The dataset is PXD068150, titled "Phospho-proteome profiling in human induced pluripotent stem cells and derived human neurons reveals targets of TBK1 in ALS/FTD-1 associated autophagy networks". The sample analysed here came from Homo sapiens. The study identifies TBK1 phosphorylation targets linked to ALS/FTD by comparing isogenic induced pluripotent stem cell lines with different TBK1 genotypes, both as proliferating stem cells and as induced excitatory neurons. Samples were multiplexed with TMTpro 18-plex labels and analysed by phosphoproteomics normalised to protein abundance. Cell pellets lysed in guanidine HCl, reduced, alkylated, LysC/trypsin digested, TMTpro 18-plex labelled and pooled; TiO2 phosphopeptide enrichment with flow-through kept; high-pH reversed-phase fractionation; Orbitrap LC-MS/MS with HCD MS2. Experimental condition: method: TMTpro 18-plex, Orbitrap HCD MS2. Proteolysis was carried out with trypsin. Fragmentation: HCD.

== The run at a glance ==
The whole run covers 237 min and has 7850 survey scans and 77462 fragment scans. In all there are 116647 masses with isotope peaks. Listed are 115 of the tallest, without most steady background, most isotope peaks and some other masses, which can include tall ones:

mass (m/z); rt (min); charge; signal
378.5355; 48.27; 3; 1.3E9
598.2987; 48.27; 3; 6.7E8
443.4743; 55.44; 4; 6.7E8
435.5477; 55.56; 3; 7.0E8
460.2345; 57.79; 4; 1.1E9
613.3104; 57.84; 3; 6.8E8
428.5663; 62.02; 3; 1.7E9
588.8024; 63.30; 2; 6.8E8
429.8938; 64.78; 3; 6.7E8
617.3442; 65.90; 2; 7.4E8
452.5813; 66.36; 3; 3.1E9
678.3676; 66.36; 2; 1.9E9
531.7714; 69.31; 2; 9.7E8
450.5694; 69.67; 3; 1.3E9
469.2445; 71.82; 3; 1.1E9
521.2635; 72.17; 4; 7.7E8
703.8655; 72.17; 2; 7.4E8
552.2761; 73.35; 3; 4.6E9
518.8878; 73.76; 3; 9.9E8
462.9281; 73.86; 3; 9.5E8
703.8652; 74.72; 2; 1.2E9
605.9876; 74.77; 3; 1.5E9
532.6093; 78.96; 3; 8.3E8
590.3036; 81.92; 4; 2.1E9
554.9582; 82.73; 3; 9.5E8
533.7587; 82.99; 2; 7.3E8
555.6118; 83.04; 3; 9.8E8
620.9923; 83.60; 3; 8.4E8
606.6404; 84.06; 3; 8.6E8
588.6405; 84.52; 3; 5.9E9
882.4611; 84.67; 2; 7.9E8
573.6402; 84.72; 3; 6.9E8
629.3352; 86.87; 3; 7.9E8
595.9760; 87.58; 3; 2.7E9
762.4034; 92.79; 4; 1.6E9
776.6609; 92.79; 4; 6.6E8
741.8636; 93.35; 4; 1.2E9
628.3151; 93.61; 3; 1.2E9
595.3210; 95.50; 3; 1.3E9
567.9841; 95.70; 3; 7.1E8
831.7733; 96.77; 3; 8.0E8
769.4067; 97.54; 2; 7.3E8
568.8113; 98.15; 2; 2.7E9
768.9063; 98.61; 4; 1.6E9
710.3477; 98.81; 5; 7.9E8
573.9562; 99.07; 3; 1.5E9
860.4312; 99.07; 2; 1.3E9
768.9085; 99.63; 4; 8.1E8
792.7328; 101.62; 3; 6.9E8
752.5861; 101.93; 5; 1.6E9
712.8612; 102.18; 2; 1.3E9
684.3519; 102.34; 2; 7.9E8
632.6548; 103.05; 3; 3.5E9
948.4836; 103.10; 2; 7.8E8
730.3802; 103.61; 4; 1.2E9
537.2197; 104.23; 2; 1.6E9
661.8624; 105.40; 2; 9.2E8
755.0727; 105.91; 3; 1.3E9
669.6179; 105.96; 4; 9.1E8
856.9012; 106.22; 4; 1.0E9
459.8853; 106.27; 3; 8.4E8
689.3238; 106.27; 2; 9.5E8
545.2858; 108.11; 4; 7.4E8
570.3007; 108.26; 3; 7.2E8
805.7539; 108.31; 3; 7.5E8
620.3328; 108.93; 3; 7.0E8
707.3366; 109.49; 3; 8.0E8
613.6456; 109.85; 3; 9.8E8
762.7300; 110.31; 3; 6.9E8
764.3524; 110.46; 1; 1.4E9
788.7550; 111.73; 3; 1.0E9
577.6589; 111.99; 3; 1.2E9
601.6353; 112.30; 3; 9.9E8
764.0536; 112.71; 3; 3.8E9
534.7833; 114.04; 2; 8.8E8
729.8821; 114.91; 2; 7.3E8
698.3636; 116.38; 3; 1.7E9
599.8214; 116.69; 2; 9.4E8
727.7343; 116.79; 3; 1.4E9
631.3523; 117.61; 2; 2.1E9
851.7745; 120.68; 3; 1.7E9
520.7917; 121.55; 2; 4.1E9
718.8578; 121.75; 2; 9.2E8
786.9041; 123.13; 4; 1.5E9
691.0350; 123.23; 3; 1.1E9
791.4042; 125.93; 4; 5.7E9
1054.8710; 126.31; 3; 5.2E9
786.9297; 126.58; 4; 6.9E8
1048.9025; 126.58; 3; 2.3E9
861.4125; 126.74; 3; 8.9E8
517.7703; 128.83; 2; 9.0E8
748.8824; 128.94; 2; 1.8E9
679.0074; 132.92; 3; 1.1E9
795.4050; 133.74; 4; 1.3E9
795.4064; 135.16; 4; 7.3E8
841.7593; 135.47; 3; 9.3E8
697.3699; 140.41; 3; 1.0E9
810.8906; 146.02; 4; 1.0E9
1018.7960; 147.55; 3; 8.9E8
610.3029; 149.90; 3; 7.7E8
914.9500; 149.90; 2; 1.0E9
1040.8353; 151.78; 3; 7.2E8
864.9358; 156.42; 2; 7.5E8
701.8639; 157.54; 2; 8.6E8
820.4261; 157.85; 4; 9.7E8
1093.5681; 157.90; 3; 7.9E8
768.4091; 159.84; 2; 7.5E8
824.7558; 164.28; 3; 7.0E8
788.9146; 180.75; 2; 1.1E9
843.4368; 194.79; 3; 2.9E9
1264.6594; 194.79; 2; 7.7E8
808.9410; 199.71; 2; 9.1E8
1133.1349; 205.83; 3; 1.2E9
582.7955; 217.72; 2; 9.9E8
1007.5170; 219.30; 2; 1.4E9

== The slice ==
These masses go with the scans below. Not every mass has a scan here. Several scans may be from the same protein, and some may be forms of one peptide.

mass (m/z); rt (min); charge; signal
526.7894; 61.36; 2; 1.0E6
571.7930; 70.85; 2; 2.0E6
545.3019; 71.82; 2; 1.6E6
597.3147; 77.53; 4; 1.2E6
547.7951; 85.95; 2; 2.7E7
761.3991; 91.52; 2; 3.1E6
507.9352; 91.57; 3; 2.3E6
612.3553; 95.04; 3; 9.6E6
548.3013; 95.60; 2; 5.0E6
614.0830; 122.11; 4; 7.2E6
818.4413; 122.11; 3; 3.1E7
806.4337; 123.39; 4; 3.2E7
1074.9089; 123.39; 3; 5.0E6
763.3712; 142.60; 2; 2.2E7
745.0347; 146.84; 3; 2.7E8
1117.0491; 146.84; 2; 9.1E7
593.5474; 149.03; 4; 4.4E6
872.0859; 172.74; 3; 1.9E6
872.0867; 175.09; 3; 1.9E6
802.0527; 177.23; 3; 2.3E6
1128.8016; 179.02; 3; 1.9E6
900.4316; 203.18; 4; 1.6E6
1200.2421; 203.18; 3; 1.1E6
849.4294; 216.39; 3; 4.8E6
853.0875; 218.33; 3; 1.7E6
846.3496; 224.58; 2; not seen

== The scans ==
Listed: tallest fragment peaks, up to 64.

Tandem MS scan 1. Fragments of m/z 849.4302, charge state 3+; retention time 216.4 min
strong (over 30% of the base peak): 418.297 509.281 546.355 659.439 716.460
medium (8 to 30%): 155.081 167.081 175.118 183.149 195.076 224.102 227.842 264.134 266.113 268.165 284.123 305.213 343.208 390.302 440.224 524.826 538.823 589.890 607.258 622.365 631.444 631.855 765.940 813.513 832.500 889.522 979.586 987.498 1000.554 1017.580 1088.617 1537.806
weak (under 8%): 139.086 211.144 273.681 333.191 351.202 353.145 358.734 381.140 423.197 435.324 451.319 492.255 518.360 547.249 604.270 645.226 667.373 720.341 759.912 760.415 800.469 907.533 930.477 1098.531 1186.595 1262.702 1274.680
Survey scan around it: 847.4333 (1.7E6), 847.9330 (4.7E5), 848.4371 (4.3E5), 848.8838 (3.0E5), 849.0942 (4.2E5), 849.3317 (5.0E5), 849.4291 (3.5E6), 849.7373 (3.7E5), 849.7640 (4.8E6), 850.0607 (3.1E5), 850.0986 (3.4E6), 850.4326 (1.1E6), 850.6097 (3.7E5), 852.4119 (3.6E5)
Assignment: (tmtpro)-LQIGPPS(ph)PGEAQGPLLPS(ph)PAR [0.99]
Protein: Nck-associated protein 5-like (NCKAP5L, Q9HCH0)
Identified fragments:
m/z 155.081: int GP
m/z 175.118: y1+
m/z 183.149: int PL-CO
m/z 211.144: int PL
m/z 266.113: int PGE-H2O
m/z 268.165: int IGP
m/z 284.123: int PGE
m/z 305.213: tag ion
m/z 343.208: y3+
m/z 390.302: a1+
m/z 418.297: b1+
m/z 509.281: y5-H3PO4+
m/z 518.360: a2+
m/z 546.355: b2+
m/z 607.258: y5+
m/z 622.365: y6-H3PO4+
m/z 631.444: a3+
m/z 645.226: int PPS(ph)PGE
m/z 659.439: b3+
m/z 716.460: b4+
m/z 720.341: y6+
m/z 813.513: b5+
m/z 832.500: y8-H3PO4+
m/z 889.522: y9-H3PO4+
m/z 930.477: y8+
m/z 979.586: b7-H3PO4+
m/z 987.498: y9+
m/z 1017.580: y10-H3PO4+
m/z 1088.617: y11-H3PO4+
m/z 1098.531: y10-NH3+
m/z 1186.595: y11+
m/z 1262.702: b10-H3PO4+
m/z 1274.680: y13-H3PO4+

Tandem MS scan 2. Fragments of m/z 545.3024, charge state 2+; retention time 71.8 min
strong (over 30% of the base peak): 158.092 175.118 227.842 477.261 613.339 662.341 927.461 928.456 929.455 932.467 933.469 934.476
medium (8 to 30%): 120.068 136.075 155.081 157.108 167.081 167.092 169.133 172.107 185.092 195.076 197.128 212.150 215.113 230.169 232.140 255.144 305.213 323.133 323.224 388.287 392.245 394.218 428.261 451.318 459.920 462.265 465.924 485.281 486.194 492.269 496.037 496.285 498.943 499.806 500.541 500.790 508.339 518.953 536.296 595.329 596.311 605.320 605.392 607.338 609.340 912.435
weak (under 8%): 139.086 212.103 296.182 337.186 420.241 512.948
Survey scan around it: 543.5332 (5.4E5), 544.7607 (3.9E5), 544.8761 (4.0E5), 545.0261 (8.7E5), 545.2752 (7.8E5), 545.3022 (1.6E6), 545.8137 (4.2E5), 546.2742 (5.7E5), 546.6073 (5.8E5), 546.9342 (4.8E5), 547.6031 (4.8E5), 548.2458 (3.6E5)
Assignment: (tmtpro)-GDQGPVGR [0.99]
Protein: Collagen alpha-2(I) chain (COL1A2, P08123)
Identified fragments:
m/z 157.108: y1-H2O+
m/z 158.092: y1-NH3+
m/z 175.118: y1+
m/z 215.113: y2-NH3+
m/z 232.140: y2+
m/z 305.213: tag ion
m/z 428.261: y4+
m/z 477.261: b2+
m/z 485.281: y5+
m/z 536.296: precursor-H2O++
m/z 596.311: y6-NH3+
m/z 605.320: b3+
m/z 613.339: y6+
m/z 662.341: b4+

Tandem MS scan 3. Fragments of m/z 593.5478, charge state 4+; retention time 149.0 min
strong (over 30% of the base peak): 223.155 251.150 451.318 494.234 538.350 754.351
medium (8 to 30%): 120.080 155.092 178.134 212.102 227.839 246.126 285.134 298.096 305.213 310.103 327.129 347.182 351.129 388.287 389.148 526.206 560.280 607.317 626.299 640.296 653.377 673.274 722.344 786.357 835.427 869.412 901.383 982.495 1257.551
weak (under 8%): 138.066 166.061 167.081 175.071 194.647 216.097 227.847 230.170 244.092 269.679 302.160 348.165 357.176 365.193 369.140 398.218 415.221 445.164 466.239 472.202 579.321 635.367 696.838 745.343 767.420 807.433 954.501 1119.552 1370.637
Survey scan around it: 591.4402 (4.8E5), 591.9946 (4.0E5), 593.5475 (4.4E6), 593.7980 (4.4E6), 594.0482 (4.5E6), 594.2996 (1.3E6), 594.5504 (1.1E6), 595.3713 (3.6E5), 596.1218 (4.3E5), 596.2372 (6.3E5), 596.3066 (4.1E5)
Assignment: HLNEIDLFHC(cam)IDPNDSK(tmtpro) [0.99]
Protein: Prostaglandin E synthase 3 (PTGES3, Q15185)
Identified fragments:
m/z 120.080: imm. F
m/z 212.102: int PN
m/z 216.097: int NE-CO
m/z 223.155: a2+
m/z 244.092: int NE
m/z 251.150: b2+
m/z 269.679: y2++
m/z 285.134: int FH
m/z 298.096: int HC(cam)
m/z 305.213: tag ion
m/z 327.129: int DPN
m/z 347.182: b3-H2O+
m/z 348.165: b3-NH3+
m/z 357.176: int LNE
m/z 365.193: b3+
m/z 389.148: int C(cam)ID
m/z 398.218: int LFH
m/z 445.164: int FHC(cam)
m/z 451.318: y1+
m/z 466.239: a4+
m/z 472.202: int NEID
m/z 494.234: b4+
m/z 526.206: int HC(cam)ID
m/z 538.350: y2+
m/z 560.280: b9++
m/z 579.321: a5+
m/z 607.317: b5+
m/z 635.367: y3-H2O+
m/z 640.296: b10++
m/z 653.377: y3+
m/z 696.838: b11++
m/z 722.344: b6+
m/z 745.343: b12-H2O++
m/z 754.351: b12++
m/z 767.420: y4+
m/z 807.433: a7+
m/z 835.427: b7+
m/z 954.501: a8+
m/z 982.495: b8+
m/z 1119.552: b9+

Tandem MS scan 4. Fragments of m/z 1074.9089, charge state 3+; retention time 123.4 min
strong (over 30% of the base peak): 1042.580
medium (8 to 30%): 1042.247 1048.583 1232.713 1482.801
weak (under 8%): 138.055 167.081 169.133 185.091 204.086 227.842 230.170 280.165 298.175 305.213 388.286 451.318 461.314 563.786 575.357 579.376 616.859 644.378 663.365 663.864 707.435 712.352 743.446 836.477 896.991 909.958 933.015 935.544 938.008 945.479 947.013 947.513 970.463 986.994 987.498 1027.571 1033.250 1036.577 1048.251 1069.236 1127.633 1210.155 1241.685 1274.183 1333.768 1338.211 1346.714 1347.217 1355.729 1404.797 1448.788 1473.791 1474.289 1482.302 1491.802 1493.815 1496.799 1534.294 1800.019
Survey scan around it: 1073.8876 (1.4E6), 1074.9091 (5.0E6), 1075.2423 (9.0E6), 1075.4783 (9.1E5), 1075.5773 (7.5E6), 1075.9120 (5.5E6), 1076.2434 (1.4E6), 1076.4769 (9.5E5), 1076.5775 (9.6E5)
Assignment: (tmtpro)-RNS(ph)VERPAEPVAGAATPSLVEQQK(tmtpro) [0.99]
Protein: Death-inducer obliterator 1 (DIDO1, Q9BTC0)
Identified fragments:
m/z 280.165: int PSL-H2O
m/z 298.175: int PSL
m/z 305.213: tag ion
m/z 451.318: y1+
m/z 461.314: b1+
m/z 563.786: b6++
m/z 575.357: b2+
m/z 579.376: y2+
m/z 616.859: y8++
m/z 644.378: b3-H3PO4+
m/z 663.365: b9-H3PO4++
m/z 663.864: b9-H3PO4++ iso1
m/z 707.435: y3+
m/z 712.352: b9++
m/z 743.446: b4-H3PO4+
m/z 836.477: y4+
m/z 909.958: b14++
m/z 935.544: y5+
m/z 945.479: b15++
m/z 947.013: b16-H3PO4++
m/z 947.513: b16-H3PO4++ iso1
m/z 970.463: b5+
m/z 986.994: b16-H2O++
m/z 987.498: b16-H2O++ iso1
m/z 1042.247: precursor-H3PO4+++
m/z 1069.236: precursor-NH3+++
m/z 1232.713: y8+
m/z 1333.768: y9+
m/z 1404.797: y10+
m/z 1800.019: y15+

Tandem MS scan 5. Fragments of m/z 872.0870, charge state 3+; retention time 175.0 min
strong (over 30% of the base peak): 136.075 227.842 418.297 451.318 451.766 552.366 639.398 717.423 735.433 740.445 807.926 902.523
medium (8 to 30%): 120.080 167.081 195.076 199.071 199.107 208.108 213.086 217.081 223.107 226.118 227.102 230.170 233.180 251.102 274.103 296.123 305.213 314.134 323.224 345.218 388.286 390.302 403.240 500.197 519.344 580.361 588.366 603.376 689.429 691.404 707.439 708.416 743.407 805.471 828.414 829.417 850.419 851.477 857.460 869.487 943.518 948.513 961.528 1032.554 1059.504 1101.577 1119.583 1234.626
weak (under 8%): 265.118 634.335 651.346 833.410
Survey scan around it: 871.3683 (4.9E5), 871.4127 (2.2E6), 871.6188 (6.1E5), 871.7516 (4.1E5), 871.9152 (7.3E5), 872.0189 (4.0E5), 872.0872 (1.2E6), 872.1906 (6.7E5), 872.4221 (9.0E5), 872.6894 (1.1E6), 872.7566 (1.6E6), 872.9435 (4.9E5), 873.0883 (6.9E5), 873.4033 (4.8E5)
Assignment: (tmtpro)-ITS(ph)FPESEGYSYETSTK(tmtpro) [0.98]
Protein: Microtubule-associated protein 1B (MAP1B, P46821)
Identified fragments:
m/z 120.080: imm. F
m/z 136.075: imm. Y
m/z 199.071: int ES-H2O
m/z 199.107: int PE-CO
m/z 217.081: int ES
m/z 223.107: int YS-CO
m/z 227.102: int PE
m/z 251.102: int YS
m/z 274.103: int SEG
m/z 296.123: int PES-H2O
m/z 305.213: tag ion
m/z 314.134: int PES
m/z 390.302: a1+
m/z 418.297: b1+
m/z 451.318: y1+
m/z 500.197: int PESEG
m/z 519.344: b2+
m/z 552.366: y2+
m/z 588.366: b3-H3PO4+
m/z 639.398: y3+
m/z 735.433: b4-H3PO4+
m/z 740.445: y4+
m/z 833.410: b4+
m/z 851.477: y5-H2O+
m/z 869.487: y5+
m/z 961.528: b6-H3PO4+
m/z 1032.554: y6+
m/z 1059.504: b6+
m/z 1101.577: y7-H2O+
m/z 1119.583: y7+
m/z 1234.626: b9-H3PO4+

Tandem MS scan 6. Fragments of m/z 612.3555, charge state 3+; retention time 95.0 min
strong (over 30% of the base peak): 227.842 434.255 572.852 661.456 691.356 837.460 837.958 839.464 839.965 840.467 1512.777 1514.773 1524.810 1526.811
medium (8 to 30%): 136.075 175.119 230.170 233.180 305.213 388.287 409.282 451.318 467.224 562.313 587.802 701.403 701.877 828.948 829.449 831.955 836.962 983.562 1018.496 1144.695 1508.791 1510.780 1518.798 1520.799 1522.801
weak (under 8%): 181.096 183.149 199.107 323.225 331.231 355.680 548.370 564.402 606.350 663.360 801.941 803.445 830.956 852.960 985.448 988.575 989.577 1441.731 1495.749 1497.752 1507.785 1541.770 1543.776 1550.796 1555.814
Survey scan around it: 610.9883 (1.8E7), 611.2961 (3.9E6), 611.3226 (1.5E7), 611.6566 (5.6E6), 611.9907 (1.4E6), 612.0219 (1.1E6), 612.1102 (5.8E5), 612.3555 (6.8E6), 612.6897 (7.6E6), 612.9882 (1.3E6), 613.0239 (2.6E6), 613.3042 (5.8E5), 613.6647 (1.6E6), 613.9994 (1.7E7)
Assignment: (tmtpro)-EQEPTERPLK(tmtpro) [0.99]
Protein: Death-inducer obliterator 1 (DIDO1, Q9BTC0)
Identified fragments:
m/z 305.213: tag ion
m/z 331.231: y3++
m/z 409.282: y4++
m/z 434.255: b1+
m/z 451.318: y1+
m/z 562.313: b2+
m/z 564.402: y2+
m/z 572.852: y7++
m/z 587.802: b7++
m/z 606.350: precursor-H2O+++
m/z 661.456: y3+
m/z 663.360: a3+
m/z 691.356: b3+
m/z 701.403: y9++
m/z 1018.496: b6+
m/z 1144.695: y7+

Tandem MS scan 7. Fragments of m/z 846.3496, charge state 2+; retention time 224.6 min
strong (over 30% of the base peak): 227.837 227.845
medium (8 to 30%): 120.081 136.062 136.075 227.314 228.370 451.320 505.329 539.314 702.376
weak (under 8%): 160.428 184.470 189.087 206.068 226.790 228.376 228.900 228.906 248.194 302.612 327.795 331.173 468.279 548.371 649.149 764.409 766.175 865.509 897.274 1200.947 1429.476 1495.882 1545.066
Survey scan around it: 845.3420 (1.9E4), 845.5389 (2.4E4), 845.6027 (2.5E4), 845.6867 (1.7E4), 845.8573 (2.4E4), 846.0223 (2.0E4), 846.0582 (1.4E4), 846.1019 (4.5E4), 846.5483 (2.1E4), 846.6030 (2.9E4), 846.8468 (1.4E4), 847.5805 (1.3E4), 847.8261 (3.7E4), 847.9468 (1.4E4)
Assignment: none found

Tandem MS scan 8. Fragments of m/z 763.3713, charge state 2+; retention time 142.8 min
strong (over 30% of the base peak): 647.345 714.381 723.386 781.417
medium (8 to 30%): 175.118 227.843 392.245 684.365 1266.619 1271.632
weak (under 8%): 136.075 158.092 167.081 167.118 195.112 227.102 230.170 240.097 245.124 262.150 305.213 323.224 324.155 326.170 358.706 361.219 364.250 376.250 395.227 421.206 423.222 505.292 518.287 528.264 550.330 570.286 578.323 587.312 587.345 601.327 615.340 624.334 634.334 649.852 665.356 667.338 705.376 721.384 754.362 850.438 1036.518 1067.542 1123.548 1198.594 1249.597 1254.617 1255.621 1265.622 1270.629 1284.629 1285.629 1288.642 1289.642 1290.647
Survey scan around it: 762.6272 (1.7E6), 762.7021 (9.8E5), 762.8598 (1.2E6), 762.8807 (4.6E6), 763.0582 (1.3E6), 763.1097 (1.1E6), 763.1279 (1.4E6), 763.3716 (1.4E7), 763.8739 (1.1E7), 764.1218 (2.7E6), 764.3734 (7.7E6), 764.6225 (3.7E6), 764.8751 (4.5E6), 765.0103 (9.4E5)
Assignment: (tmtpro)-SWS(ph)PPPEVSR [0.99]
Protein: Acetyl-coenzyme A synthetase, cytoplasmic (ACSS2, Q9NR19)
Identified fragments:
m/z 158.092: y1-NH3+
m/z 167.118: int PP-CO
m/z 175.118: y1+
m/z 195.112: int PP
m/z 227.102: int PE
m/z 245.124: y2-NH3+
m/z 262.150: y2+
m/z 305.213: tag ion
m/z 324.155: int PPE
m/z 326.170: int PEV
m/z 361.219: y3+
m/z 364.250: a1+
m/z 392.245: b1+
m/z 421.206: int PPPE
m/z 423.222: int PPEV
m/z 550.330: a2+
m/z 570.286: y5-NH3+
m/z 578.323: b2+
m/z 587.312: y5+
m/z 647.345: b3-H3PO4+
m/z 667.338: y6-NH3+
m/z 684.365: y6+
m/z 714.381: precursor-H3PO4++
m/z 754.362: precursor-H2O++
m/z 781.417: y7+
m/z 850.438: y8-H3PO4+
m/z 1036.518: y9-H3PO4+
m/z 1067.542: b7-H3PO4+

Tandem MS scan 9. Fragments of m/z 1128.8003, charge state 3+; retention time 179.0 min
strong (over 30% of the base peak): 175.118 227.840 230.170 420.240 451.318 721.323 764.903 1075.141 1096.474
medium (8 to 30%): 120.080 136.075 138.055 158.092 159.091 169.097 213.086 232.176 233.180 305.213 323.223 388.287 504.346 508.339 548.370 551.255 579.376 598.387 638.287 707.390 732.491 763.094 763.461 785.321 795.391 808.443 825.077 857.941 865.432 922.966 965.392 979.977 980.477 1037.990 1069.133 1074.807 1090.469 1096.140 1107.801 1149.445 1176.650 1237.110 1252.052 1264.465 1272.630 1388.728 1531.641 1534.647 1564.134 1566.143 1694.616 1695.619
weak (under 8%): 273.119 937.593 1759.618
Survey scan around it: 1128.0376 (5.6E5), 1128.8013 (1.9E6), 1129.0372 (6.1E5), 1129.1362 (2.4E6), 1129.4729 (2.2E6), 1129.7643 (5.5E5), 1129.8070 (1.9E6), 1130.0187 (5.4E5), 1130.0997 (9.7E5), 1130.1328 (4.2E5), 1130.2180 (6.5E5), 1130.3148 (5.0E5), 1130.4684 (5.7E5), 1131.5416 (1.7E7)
Assignment: (tmtpro)-DFNNWK(tmtpro)DWEDDS(ph)DEDM(ox)SNFDR [0.99]
Protein: Prostaglandin E synthase 3 (PTGES3, Q15185)
Identified fragments:
m/z 120.080: imm. F
m/z 158.092: y1-NH3+
m/z 159.091: imm. W
m/z 175.118: y1+
m/z 273.119: y2-NH3+
m/z 305.213: tag ion
m/z 420.240: b1+
m/z 551.255: y4+
m/z 638.287: y5+
m/z 707.390: b6++
m/z 721.323: y6-CH4SO+
m/z 764.903: b7++
m/z 785.321: y6+
m/z 795.391: b4+
m/z 857.941: b8++
m/z 965.392: y8-CH4SO+
m/z 979.977: b10++
m/z 980.477: b10++ iso1
m/z 1096.140: precursor-H3PO4+++

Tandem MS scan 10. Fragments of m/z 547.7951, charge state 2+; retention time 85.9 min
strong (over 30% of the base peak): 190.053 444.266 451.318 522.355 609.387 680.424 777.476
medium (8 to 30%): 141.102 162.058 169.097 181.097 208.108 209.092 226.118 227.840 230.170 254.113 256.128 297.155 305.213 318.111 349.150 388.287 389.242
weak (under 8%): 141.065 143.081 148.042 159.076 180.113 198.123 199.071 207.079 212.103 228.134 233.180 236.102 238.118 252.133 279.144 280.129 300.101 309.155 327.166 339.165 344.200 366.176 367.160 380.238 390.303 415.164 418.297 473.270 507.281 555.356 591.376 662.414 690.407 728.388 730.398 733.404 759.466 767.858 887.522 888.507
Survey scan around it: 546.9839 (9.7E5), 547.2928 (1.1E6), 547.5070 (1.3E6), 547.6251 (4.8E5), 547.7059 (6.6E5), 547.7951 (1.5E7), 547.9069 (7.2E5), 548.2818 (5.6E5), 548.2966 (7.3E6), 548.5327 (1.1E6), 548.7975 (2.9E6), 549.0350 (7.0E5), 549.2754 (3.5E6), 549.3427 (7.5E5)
Assignment: (ac)-M(ox)QPASAK(tmtpro) [0.99]
Protein: Prostaglandin E synthase 3 (PTGES3, Q15185)
Identified fragments:
m/z 141.065: int AS-H2O
m/z 141.102: int PA-CO
m/z 159.076: int AS
m/z 162.058: a1+
m/z 169.097: int PA
m/z 190.053: b1+
m/z 198.123: int QP-CO
m/z 226.118: int QP
m/z 238.118: int PAS-H2O
m/z 254.113: b2-CH4SO+
m/z 256.128: int PAS
m/z 297.155: int QPA
m/z 300.101: b2-H2O+
m/z 305.213: tag ion
m/z 318.111: b2+
m/z 327.166: int PASA
m/z 380.238: y5-H2O++
m/z 389.242: y5++
m/z 415.164: b3+
m/z 444.266: y6-H2O++
m/z 451.318: y1+
m/z 522.355: y2+
m/z 591.376: y3-H2O+
m/z 609.387: y3+
m/z 662.414: y4-H2O+
m/z 680.424: y4+
m/z 759.466: y5-H2O+
m/z 777.476: y5+
m/z 887.522: y6-H2O+
m/z 888.507: y6-NH3+

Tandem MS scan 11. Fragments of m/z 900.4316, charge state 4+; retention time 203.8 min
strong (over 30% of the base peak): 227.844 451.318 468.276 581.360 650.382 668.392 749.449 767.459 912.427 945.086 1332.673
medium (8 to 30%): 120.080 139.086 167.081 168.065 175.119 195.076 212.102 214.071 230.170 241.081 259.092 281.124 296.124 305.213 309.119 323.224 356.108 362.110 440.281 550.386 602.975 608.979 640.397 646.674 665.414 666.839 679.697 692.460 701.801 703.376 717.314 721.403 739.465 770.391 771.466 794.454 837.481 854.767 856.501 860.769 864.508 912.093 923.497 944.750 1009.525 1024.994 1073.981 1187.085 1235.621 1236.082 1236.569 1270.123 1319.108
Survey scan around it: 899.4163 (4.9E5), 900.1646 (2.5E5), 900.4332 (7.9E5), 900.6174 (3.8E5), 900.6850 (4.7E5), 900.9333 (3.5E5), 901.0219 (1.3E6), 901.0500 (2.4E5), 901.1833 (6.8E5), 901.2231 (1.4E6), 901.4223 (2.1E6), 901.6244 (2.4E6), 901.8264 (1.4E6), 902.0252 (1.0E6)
Assignment: (tmtpro)-YLSVPPS(ph)PNISTSESRS(ph)PPEGDTTLFLSR [0.60] or (tmtpro)-YLSVPPS(ph)PNISTSES(ph)RSPPEGDTTLFLSR [0.10] or (tmtpro)-YLSVPPS(ph)PNISTS(ph)ESRSPPEGDTTLFLSR [0.10] or (tmtpro)-YLSVPPS(ph)PNIST(ph)SESRSPPEGDTTLFLSR [0.05]
Protein: Death-inducer obliterator 1 (DIDO1, Q9BTC0)
Identified fragments for the first candidate:
m/z 120.080: imm. F
m/z 175.119: y1+
m/z 212.102: int PN
m/z 305.213: tag ion
m/z 362.110: int PPS(ph)
m/z 440.281: a1+
m/z 468.276: b1+
m/z 581.360: b2+
m/z 640.397: a3+
m/z 650.382: b3-H2O+
m/z 666.839: y12++
m/z 668.392: b3+
m/z 739.465: a4+
m/z 749.449: b4-H2O+
m/z 767.459: b4+
m/z 837.481: y7+
m/z 864.508: b5+
m/z 944.750: y25+++
m/z 945.086: y25+++ iso1
m/z 1009.525: y9+
m/z 1024.994: y19-H3PO4++
m/z 1073.981: y19++
m/z 1187.085: y22-H3PO4++
m/z 1235.621: y11+
m/z 1236.082: y22++
m/z 1319.108: y24-H3PO4++
m/z 1332.673: y12+

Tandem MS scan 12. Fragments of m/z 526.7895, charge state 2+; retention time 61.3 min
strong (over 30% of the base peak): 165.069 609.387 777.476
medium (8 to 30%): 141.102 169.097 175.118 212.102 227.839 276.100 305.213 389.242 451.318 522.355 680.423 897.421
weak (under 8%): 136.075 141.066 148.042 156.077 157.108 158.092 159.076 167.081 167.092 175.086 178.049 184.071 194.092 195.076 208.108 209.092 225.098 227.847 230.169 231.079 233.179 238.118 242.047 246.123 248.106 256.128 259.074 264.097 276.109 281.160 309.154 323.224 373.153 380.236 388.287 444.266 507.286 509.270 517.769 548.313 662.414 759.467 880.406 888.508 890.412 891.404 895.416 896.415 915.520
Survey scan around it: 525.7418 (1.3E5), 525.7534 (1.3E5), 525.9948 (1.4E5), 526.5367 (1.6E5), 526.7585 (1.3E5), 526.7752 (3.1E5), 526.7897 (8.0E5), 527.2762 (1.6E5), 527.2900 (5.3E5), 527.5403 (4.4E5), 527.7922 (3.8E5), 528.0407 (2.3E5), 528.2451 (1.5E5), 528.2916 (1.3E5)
Compared with scan 10, this peptide measures about 42.01 Da lighter. The peaks in common include that scan's y1+, y2+, y3+, y4+, y5+ and y5++. Shifted by that mass: that scan's b2+ to 276.100, b3+ to 373.153.
Assignment: M(ox)QPASAK(tmtpro) [0.99]
Protein: Prostaglandin E synthase 3 (PTGES3, Q15185)
Identified fragments:
m/z 141.066: int AS-H2O
m/z 141.102: int PA-CO
m/z 159.076: int AS
m/z 169.097: int PA
m/z 212.102: b2-CH4SO+
m/z 238.118: int PAS-H2O
m/z 248.106: a2+
m/z 256.128: int PAS
m/z 259.074: b2-NH3+
m/z 276.100: b2+
m/z 305.213: tag ion
m/z 309.154: b3-CH4SO+
m/z 373.153: b3+
m/z 380.236: y5-H2O++
m/z 389.242: y5++
m/z 444.266: y6-H2O++
m/z 451.318: y1+
m/z 522.355: y2+
m/z 609.387: y3+
m/z 662.414: y4-H2O+
m/z 680.423: y4+
m/z 759.467: y5-H2O+
m/z 777.476: y5+
m/z 888.508: y6-NH3+

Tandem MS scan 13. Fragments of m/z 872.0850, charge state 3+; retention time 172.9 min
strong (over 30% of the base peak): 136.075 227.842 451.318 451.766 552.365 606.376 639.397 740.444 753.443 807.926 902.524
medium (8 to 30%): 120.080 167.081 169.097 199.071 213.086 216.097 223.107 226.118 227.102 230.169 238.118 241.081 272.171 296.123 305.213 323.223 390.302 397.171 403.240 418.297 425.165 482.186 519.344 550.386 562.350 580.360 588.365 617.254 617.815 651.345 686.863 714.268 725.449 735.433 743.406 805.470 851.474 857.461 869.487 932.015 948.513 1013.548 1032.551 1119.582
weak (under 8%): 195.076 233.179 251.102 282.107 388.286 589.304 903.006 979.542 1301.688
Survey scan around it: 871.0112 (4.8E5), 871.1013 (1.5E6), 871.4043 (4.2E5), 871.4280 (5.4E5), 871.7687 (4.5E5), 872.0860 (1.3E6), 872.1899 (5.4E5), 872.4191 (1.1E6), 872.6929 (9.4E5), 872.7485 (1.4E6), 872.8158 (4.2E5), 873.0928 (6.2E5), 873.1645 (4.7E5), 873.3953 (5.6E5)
Same precursor as scan 5, but 2 min earlier. A modification may sit on another residue here, which would move the fragments between the two sites. The peaks in common include that scan's b2+, y1+, y2+, y3+, y4+, y5+, y6+ and y7+.
Assignment: (tmtpro)-ITSFPES(ph)EGYSYETSTK(tmtpro) [0.99]
Protein: Microtubule-associated protein 1B (MAP1B, P46821)
Identified fragments:
m/z 120.080: imm. F
m/z 136.075: imm. Y
m/z 223.107: int YS-CO
m/z 227.102: int PE
m/z 251.102: int YS
m/z 305.213: tag ion
m/z 390.302: a1+
m/z 418.297: b1+
m/z 451.318: y1+
m/z 519.344: b2+
m/z 552.365: y2+
m/z 588.365: b3-H2O+
m/z 606.376: b3+
m/z 639.397: y3+
m/z 725.449: a4+
m/z 735.433: b4-H2O+
m/z 740.444: y4+
m/z 753.443: b4+
m/z 851.474: y5-H2O+
m/z 869.487: y5+
m/z 979.542: b6+
m/z 1032.551: y6+
m/z 1119.582: y7+

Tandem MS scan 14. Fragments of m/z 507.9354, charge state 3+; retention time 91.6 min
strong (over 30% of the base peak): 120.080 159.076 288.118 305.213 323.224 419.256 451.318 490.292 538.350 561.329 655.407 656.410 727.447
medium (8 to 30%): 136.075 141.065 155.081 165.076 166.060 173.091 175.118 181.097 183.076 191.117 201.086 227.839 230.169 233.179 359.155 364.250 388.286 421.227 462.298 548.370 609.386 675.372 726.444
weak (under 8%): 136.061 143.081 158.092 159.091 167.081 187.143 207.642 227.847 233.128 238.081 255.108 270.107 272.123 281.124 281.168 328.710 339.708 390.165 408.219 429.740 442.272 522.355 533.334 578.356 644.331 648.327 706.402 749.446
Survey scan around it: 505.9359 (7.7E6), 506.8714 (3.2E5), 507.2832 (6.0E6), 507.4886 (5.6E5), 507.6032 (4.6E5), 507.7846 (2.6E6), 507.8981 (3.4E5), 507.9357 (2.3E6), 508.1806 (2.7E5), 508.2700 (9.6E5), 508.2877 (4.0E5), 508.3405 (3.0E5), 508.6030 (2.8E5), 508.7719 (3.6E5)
Assignment: (tmtpro)-NAANAS(ph)ASK(tmtpro) [0.99]
Protein: Microtubule-associated protein 1B (MAP1B, P46821)
Identified fragments:
m/z 305.213: tag ion
m/z 339.708: y4-H3PO4++
m/z 419.256: b1+
m/z 451.318: y1+
m/z 462.298: a2+
m/z 490.292: b2+
m/z 533.334: a3+
m/z 538.350: y2+
m/z 561.329: b3+
m/z 609.386: y3+
m/z 675.372: b4+
m/z 749.446: y5-H3PO4+

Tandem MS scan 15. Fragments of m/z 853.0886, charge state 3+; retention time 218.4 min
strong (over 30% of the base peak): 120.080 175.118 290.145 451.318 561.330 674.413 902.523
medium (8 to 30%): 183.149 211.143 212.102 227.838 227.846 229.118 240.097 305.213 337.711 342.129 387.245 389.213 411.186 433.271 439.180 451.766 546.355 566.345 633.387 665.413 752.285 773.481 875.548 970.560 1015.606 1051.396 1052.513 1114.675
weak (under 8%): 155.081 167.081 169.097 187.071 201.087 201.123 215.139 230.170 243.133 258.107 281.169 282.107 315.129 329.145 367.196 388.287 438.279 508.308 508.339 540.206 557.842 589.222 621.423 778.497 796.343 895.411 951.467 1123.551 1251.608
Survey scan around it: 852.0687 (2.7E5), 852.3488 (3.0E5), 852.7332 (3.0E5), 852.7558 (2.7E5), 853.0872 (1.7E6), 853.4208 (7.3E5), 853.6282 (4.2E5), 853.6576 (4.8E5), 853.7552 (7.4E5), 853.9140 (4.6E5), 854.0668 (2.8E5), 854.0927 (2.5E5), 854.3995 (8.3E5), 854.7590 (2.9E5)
Assignment: (tmtpro)-GALSPGGFDDS(ph)T(ph)LPLVDK(tmtpro) [0.65] or (tmtpro)-GALS(ph)PGGFDDS(ph)TLPLVDK(tmtpro) [0.15] or (tmtpro)-GALS(ph)PGGFDDST(ph)LPLVDK(tmtpro) [0.05]
Protein: Splicing regulator ARVCF (ARVCF, O00192)
Identified fragments for the first candidate:
m/z 120.080: imm. F
m/z 212.102: int PGG
m/z 305.213: tag ion
m/z 433.271: b2+
m/z 438.279: y5++
m/z 451.318: y1+
m/z 546.355: b3+
m/z 566.345: y2+
m/z 589.222: int PGGFDD
m/z 633.387: b4+
m/z 665.413: y3+
m/z 778.497: y4+
m/z 875.548: y5+

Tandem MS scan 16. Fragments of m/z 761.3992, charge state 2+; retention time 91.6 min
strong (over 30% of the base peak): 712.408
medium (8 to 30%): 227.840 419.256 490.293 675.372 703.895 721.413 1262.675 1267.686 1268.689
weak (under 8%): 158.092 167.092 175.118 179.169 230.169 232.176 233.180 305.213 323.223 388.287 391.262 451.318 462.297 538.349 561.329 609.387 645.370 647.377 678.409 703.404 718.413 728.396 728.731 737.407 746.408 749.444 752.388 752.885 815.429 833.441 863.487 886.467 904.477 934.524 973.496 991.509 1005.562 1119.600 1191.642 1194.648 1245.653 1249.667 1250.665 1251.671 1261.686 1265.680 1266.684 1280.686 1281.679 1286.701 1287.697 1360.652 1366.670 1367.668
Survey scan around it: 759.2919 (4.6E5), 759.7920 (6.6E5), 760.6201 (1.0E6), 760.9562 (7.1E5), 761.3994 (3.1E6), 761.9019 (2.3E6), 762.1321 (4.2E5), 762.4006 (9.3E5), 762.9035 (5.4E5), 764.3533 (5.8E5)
Same neutral mass as scan 14, in a different charge state and at about the same time. The peaks in common include that scan's b1+, b2+, b3+, b4+, y1+, y2+ and y3+.
Assignment: (tmtpro)-NAANAS(ph)ASK(tmtpro) [0.98]
Protein: Microtubule-associated protein 1B (MAP1B, P46821)
Identified fragments:
m/z 305.213: tag ion
m/z 391.262: a1+
m/z 419.256: b1+
m/z 451.318: y1+
m/z 462.297: a2+
m/z 490.293: b2+
m/z 538.349: y2+
m/z 561.329: b3+
m/z 609.387: y3+
m/z 647.377: a4+
m/z 675.372: b4+
m/z 678.409: y4-H3PO4+
m/z 712.408: precursor-H3PO4++
m/z 718.413: a5+
m/z 728.396: b5-H2O+
m/z 746.408: b5+
m/z 749.444: y5-H3PO4+
m/z 752.388: precursor-H2O++
m/z 752.885: precursor-NH3++
m/z 815.429: b6-H3PO4+
m/z 863.487: y6-H3PO4+
m/z 886.467: b7-H3PO4+
m/z 934.524: y7-H3PO4+
m/z 973.496: b8-H3PO4+
m/z 1005.562: y8-H3PO4+

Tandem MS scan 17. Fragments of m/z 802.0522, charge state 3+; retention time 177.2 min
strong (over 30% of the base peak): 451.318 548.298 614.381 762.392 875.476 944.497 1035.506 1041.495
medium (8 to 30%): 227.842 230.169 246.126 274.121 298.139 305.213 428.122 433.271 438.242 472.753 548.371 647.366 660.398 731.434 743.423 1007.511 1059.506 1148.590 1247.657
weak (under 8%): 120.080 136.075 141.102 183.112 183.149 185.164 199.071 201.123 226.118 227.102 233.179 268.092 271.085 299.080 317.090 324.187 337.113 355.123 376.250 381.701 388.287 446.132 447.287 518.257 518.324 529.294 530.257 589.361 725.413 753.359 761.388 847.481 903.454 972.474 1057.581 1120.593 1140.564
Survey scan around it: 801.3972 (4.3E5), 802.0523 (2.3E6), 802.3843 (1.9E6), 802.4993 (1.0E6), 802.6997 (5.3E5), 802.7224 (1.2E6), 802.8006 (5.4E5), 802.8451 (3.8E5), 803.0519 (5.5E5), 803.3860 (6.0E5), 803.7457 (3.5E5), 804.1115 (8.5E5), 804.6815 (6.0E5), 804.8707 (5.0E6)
Assignment: (tmtpro)-QDVDLC(cam)LVSS(ph)C(cam)EYK(tmtpro) [0.85] or (tmtpro)-QDVDLC(cam)LVS(ph)SC(cam)EYK(tmtpro) [0.10]
Protein: Microtubule-associated protein 1B (MAP1B, P46821)
Identified fragments for the first candidate:
m/z 136.075: imm. Y
m/z 246.126: int LC(cam)-CO
m/z 274.121: int LC(cam)
m/z 305.213: tag ion
m/z 433.271: b1+
m/z 451.318: y1+
m/z 530.257: y6-H3PO4++
m/z 548.298: b2+
m/z 614.381: y2+
m/z 647.366: b3+
m/z 725.413: y3-H2O+
m/z 743.423: y3+
m/z 762.392: b4+
m/z 847.481: a5+
m/z 875.476: b5+
m/z 903.454: y4+
m/z 972.474: y5-H3PO4+
m/z 1007.511: a6+
m/z 1035.506: b6+
m/z 1059.506: y6-H3PO4+
m/z 1120.593: a7+
m/z 1148.590: b7+
m/z 1247.657: b8+

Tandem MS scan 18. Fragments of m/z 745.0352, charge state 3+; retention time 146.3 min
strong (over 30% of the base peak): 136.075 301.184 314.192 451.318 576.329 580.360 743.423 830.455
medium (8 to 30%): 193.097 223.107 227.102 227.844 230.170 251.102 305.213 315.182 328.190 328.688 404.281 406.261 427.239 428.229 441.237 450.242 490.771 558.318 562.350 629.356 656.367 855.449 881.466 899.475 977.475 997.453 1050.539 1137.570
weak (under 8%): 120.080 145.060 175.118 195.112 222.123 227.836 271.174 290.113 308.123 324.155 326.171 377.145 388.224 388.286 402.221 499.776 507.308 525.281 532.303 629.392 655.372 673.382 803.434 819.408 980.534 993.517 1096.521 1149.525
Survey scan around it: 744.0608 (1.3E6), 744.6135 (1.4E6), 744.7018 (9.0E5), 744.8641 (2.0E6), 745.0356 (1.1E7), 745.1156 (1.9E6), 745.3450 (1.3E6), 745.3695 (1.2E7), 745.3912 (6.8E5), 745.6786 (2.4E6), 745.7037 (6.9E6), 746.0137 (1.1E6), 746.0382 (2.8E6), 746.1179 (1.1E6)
Assignment: (tmtpro)-TTS(ph)PPEVSGYSYEK(tmtpro) [0.98]
Protein: Microtubule-associated protein 1B (MAP1B, P46821)
Identified fragments:
m/z 136.075: imm. Y
m/z 145.060: int SG
m/z 195.112: int PP
m/z 223.107: int YS-CO
m/z 227.102: int PE
m/z 251.102: int YS
m/z 290.113: int SGY-H2O
m/z 305.213: tag ion
m/z 308.123: int SGY
m/z 324.155: int PPE
m/z 326.171: int PEV
m/z 406.261: b1+
m/z 451.318: y1+
m/z 507.308: b2+
m/z 562.350: y2-H2O+
m/z 576.329: b3-H3PO4+
m/z 580.360: y2+
m/z 673.382: b4-H3PO4+
m/z 743.423: y3+
m/z 830.455: y4+
m/z 899.475: b6-H3PO4+
m/z 993.517: y5+
m/z 997.453: b6+
m/z 1050.539: y6+
m/z 1096.521: b7+
m/z 1137.570: y7+

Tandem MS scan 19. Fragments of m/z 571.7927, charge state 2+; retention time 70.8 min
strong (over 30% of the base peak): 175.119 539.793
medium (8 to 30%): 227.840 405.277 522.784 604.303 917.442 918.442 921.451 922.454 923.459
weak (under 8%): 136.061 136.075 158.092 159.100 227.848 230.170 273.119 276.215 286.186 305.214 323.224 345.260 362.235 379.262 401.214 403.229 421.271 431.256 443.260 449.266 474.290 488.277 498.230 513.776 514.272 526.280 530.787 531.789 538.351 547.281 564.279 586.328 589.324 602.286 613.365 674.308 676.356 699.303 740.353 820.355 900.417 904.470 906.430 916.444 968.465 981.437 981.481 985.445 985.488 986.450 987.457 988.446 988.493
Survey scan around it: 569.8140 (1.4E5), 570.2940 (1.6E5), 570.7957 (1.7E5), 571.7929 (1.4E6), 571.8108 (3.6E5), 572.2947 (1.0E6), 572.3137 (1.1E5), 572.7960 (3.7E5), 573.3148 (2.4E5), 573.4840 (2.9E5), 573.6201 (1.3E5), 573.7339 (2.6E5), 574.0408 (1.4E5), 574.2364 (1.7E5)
Assignment: (tmtpro)-GSM(ox)GSLDR [0.99]
Protein: Splicing regulator ARVCF (ARVCF, O00192)
Identified fragments:
m/z 158.092: y1-NH3+
m/z 175.119: y1+
m/z 273.119: y2-NH3+
m/z 305.214: tag ion
m/z 362.235: b1+
m/z 403.229: y3+
m/z 421.271: a2+
m/z 431.256: b2-H2O+
m/z 449.266: b2+
m/z 539.793: precursor-CH4SO++
m/z 547.281: y5+
m/z 589.324: b4-CH4SO+
m/z 676.356: b5-CH4SO+
m/z 740.353: b5+
m/z 904.470: b7-CH4SO+
m/z 968.465: b7+

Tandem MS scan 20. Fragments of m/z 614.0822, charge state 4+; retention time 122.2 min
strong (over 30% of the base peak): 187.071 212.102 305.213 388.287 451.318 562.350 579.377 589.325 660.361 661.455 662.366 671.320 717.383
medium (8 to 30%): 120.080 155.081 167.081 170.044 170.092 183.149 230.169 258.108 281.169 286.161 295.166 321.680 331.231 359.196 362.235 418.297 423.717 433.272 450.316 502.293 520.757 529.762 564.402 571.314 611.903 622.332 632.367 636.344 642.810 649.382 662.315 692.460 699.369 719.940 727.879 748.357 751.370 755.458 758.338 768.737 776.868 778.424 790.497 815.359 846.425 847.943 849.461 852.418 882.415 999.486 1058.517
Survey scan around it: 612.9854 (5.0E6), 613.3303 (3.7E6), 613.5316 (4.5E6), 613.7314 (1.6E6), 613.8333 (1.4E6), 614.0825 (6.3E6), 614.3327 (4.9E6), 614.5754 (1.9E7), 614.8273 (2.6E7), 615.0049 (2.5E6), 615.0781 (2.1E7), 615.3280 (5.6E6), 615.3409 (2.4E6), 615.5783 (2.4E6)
Assignment: (tmtpro)-GAS(ph)SAGEASEK(tmtpro)EPLK(tmtpro) [0.90] or (tmtpro)-GASS(ph)AGEASEK(tmtpro)EPLK(tmtpro) [0.10]
Protein: Splicing regulator ARVCF (ARVCF, O00192)
Identified fragments for the first candidate:
m/z 258.108: int AGE
m/z 305.213: tag ion
m/z 331.231: y3++
m/z 362.235: b1+
m/z 433.272: b2+
m/z 451.318: y1+
m/z 502.293: b3-H3PO4+
m/z 564.402: y2+
m/z 589.325: b4-H3PO4+
m/z 611.903: y5++
m/z 649.382: int SEK(tmtpro)
m/z 660.361: b5-H3PO4+
m/z 661.455: y3+
m/z 717.383: b6-H3PO4+
m/z 719.940: y7++
m/z 755.458: y8++
m/z 758.338: b5+
m/z 778.424: int SEK(tmtpro)E
m/z 790.497: y4+
m/z 815.359: b6+
m/z 846.425: b7-H3PO4+
m/z 847.943: b12-H3PO4++

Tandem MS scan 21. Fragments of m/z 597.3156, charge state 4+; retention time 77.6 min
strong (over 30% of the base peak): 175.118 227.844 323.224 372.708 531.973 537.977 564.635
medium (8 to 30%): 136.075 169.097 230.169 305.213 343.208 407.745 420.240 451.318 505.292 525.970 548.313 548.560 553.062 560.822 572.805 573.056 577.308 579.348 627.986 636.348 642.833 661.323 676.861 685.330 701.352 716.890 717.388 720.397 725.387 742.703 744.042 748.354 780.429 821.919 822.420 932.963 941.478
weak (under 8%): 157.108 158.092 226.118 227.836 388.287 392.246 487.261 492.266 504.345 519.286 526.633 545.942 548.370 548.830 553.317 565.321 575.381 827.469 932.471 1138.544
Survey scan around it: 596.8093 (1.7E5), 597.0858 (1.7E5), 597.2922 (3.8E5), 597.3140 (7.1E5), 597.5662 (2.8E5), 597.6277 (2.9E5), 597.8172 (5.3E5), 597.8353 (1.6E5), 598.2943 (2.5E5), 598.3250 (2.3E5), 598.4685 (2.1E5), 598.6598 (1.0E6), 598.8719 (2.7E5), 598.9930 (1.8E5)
Assignment: (tmtpro)-AEPGEGTRPATVGDSSARPAR [0.90]
Protein: Death-inducer obliterator 1 (DIDO1, Q9BTC0)
Identified fragments:
m/z 157.108: y1-H2O+
m/z 158.092: y1-NH3+
m/z 175.118: y1+
m/z 305.213: tag ion
m/z 343.208: y3+
m/z 372.708: y7++
m/z 505.292: b2+
m/z 553.317: y5-NH3+
m/z 627.986: y19+++
m/z 642.833: y13++
m/z 821.919: b14++
m/z 822.420: b14++ iso1
m/z 932.471: y19-H2O++
m/z 932.963: y19-NH3++
m/z 941.478: y19++

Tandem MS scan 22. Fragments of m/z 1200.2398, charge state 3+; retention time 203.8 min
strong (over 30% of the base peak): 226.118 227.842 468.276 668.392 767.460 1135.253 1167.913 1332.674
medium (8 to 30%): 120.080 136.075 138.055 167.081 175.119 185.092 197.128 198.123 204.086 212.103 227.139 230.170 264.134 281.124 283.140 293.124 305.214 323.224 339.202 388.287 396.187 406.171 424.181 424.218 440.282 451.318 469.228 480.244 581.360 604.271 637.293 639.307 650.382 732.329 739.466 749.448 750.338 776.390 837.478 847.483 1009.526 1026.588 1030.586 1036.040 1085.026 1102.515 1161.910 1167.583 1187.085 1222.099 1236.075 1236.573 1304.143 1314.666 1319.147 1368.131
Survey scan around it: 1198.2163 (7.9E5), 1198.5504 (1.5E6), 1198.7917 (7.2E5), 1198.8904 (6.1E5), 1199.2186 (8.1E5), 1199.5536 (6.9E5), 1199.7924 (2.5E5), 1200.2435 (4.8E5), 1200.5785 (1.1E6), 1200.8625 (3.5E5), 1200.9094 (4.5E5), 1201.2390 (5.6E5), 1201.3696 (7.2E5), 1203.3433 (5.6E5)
Assignment: (tmtpro)-YLSVPPS(ph)PNISTSESRS(ph)PPEGDTTLFLSR [0.70] or (tmtpro)-YLSVPPS(ph)PNISTSES(ph)RSPPEGDTTLFLSR [0.05]
Protein: Death-inducer obliterator 1 (DIDO1, Q9BTC0), if the peptide is right
Identified fragments for the first candidate:
m/z 120.080: imm. F
m/z 136.075: imm. Y
m/z 175.119: y1+
m/z 305.214: tag ion
m/z 440.282: a1+
m/z 468.276: b1+
m/z 581.360: b2+
m/z 650.382: b3-H2O+
m/z 668.392: b3+
m/z 739.466: a4+
m/z 749.448: b4-H2O+
m/z 750.338: y13++
m/z 767.460: b4+
m/z 837.478: y7+
m/z 1009.526: y9+
m/z 1030.586: b7-H3PO4+
m/z 1085.026: b17-H3PO4++
m/z 1167.583: precursor-H3PO4+++
m/z 1187.085: y22-H3PO4++
m/z 1236.075: y22++
m/z 1236.573: y22++ iso1
m/z 1314.666: y12-H2O+
m/z 1332.674: y12+

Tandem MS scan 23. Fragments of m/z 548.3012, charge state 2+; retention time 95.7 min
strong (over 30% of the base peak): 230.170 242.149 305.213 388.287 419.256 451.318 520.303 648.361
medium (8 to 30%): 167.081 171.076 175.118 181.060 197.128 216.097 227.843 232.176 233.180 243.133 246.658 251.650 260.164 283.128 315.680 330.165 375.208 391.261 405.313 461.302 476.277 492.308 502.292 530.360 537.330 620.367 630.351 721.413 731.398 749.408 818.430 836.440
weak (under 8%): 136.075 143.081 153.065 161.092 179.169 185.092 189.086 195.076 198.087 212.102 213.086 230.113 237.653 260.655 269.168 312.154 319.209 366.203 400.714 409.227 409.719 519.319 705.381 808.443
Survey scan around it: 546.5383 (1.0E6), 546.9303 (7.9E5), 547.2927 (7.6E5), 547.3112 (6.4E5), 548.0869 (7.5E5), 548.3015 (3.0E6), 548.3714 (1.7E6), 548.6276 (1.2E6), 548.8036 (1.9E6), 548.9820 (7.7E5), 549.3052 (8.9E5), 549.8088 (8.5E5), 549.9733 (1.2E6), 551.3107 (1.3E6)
Assignment: (tmtpro)-NTQTSQI [0.99]
Protein: BRISC complex subunit Abraxas 2 (ABRAXAS2, Q15018)
Identified fragments:
m/z 242.149: y2-H2O+
m/z 243.133: y2-NH3+
m/z 305.213: tag ion
m/z 330.165: y3-NH3+
m/z 391.261: a1+
m/z 419.256: b1+
m/z 492.308: a2+
m/z 502.292: b2-H2O+
m/z 520.303: b2+
m/z 620.367: a3+
m/z 630.351: b3-H2O+
m/z 648.361: b3+
m/z 721.413: a4+
m/z 731.398: b4-H2O+
m/z 749.408: b4+
m/z 808.443: a5+
m/z 818.430: b5-H2O+
m/z 836.440: b5+

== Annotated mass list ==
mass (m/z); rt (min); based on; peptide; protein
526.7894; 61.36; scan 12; M(ox)QPASAK(tmtpro); PTGES3
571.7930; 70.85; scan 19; (tmtpro)-GSM(ox)GSLDR; ARVCF
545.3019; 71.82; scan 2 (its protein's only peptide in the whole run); (tmtpro)-GDQGPVGR; COL1A2 (rests on one peptide)
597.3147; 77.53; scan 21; (tmtpro)-AEPGEGTRPATVGDSSARPAR; DIDO1
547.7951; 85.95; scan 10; (ac)-M(ox)QPASAK(tmtpro); PTGES3
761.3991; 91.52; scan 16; (tmtpro)-NAANAS(ph)ASK(tmtpro); MAP1B
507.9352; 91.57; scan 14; (tmtpro)-NAANAS(ph)ASK(tmtpro); MAP1B
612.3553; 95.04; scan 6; (tmtpro)-EQEPTERPLK(tmtpro); DIDO1
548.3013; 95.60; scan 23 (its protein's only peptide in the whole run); (tmtpro)-NTQTSQI; ABRAXAS2 (rests on one peptide)
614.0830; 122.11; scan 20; (tmtpro)-GAS(ph)SAGEASEK(tmtpro)EPLK(tmtpro) (site uncertain); ARVCF
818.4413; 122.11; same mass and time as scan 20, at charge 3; (tmtpro)-GAS(ph)SAGEASEK(tmtpro)EPLK(tmtpro) (site uncertain); ARVCF
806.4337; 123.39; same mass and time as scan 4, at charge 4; (tmtpro)-RNS(ph)VERPAEPVAGAATPSLVEQQK(tmtpro); DIDO1
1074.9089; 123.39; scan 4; (tmtpro)-RNS(ph)VERPAEPVAGAATPSLVEQQK(tmtpro); DIDO1
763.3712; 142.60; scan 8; (tmtpro)-SWS(ph)PPPEVSR; ACSS2
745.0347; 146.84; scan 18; (tmtpro)-TTS(ph)PPEVSGYSYEK(tmtpro); MAP1B
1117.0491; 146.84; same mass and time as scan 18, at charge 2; (tmtpro)-TTS(ph)PPEVSGYSYEK(tmtpro); MAP1B
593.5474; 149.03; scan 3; HLNEIDLFHC(cam)IDPNDSK(tmtpro); PTGES3
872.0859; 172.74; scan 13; (tmtpro)-ITSFPES(ph)EGYSYETSTK(tmtpro); MAP1B
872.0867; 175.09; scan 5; (tmtpro)-ITS(ph)FPESEGYSYETSTK(tmtpro); MAP1B
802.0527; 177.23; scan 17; (tmtpro)-QDVDLC(cam)LVSS(ph)C(cam)EYK(tmtpro) (site uncertain); MAP1B
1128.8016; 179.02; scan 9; (tmtpro)-DFNNWK(tmtpro)DWEDDS(ph)DEDM(ox)SNFDR; PTGES3
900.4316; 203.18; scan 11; (tmtpro)-YLSVPPS(ph)PNISTSESRS(ph)PPEGDTTLFLSR (site uncertain); DIDO1
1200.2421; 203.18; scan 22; (tmtpro)-YLSVPPS(ph)PNISTSESRS(ph)PPEGDTTLFLSR (uncertain); DIDO1, if the peptide is right
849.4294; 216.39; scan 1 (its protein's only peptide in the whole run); (tmtpro)-LQIGPPS(ph)PGEAQGPLLPS(ph)PAR; NCKAP5L (rests on one peptide)
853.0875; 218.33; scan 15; (tmtpro)-GALSPGGFDDS(ph)T(ph)LPLVDK(tmtpro) (site uncertain); ARVCF
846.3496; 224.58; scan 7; unassigned; -

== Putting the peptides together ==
- Scans 3, 9, 10 and 12: 3 peptides of Prostaglandin E synthase 3 (PTGES3, Q15185). These scans cover residues 1-7, 49-65 and 102-122 of its 160 residues.
- Scans 4, 6, 11 and 21: 4 peptides of Death-inducer obliterator 1 (DIDO1, Q9BTC0). These scans cover residues 173-182, 1024-1052, 1454-1477 and 1636-1656 of its 2240 residues. Scan 22 may belong here too.
- Scans 5, 13, 14, 16, 17 and 18: 4 peptides of Microtubule-associated protein 1B (MAP1B, P46821). These scans cover residues 1963-1976, 2014-2030, 2078-2091 and 2322-2330 of its 2468 residues.
- Scans 15, 19 and 20: 3 peptides of Splicing regulator ARVCF (ARVCF, O00192). These scans cover residues 331-338, 861-878 and 913-927 of its 962 residues.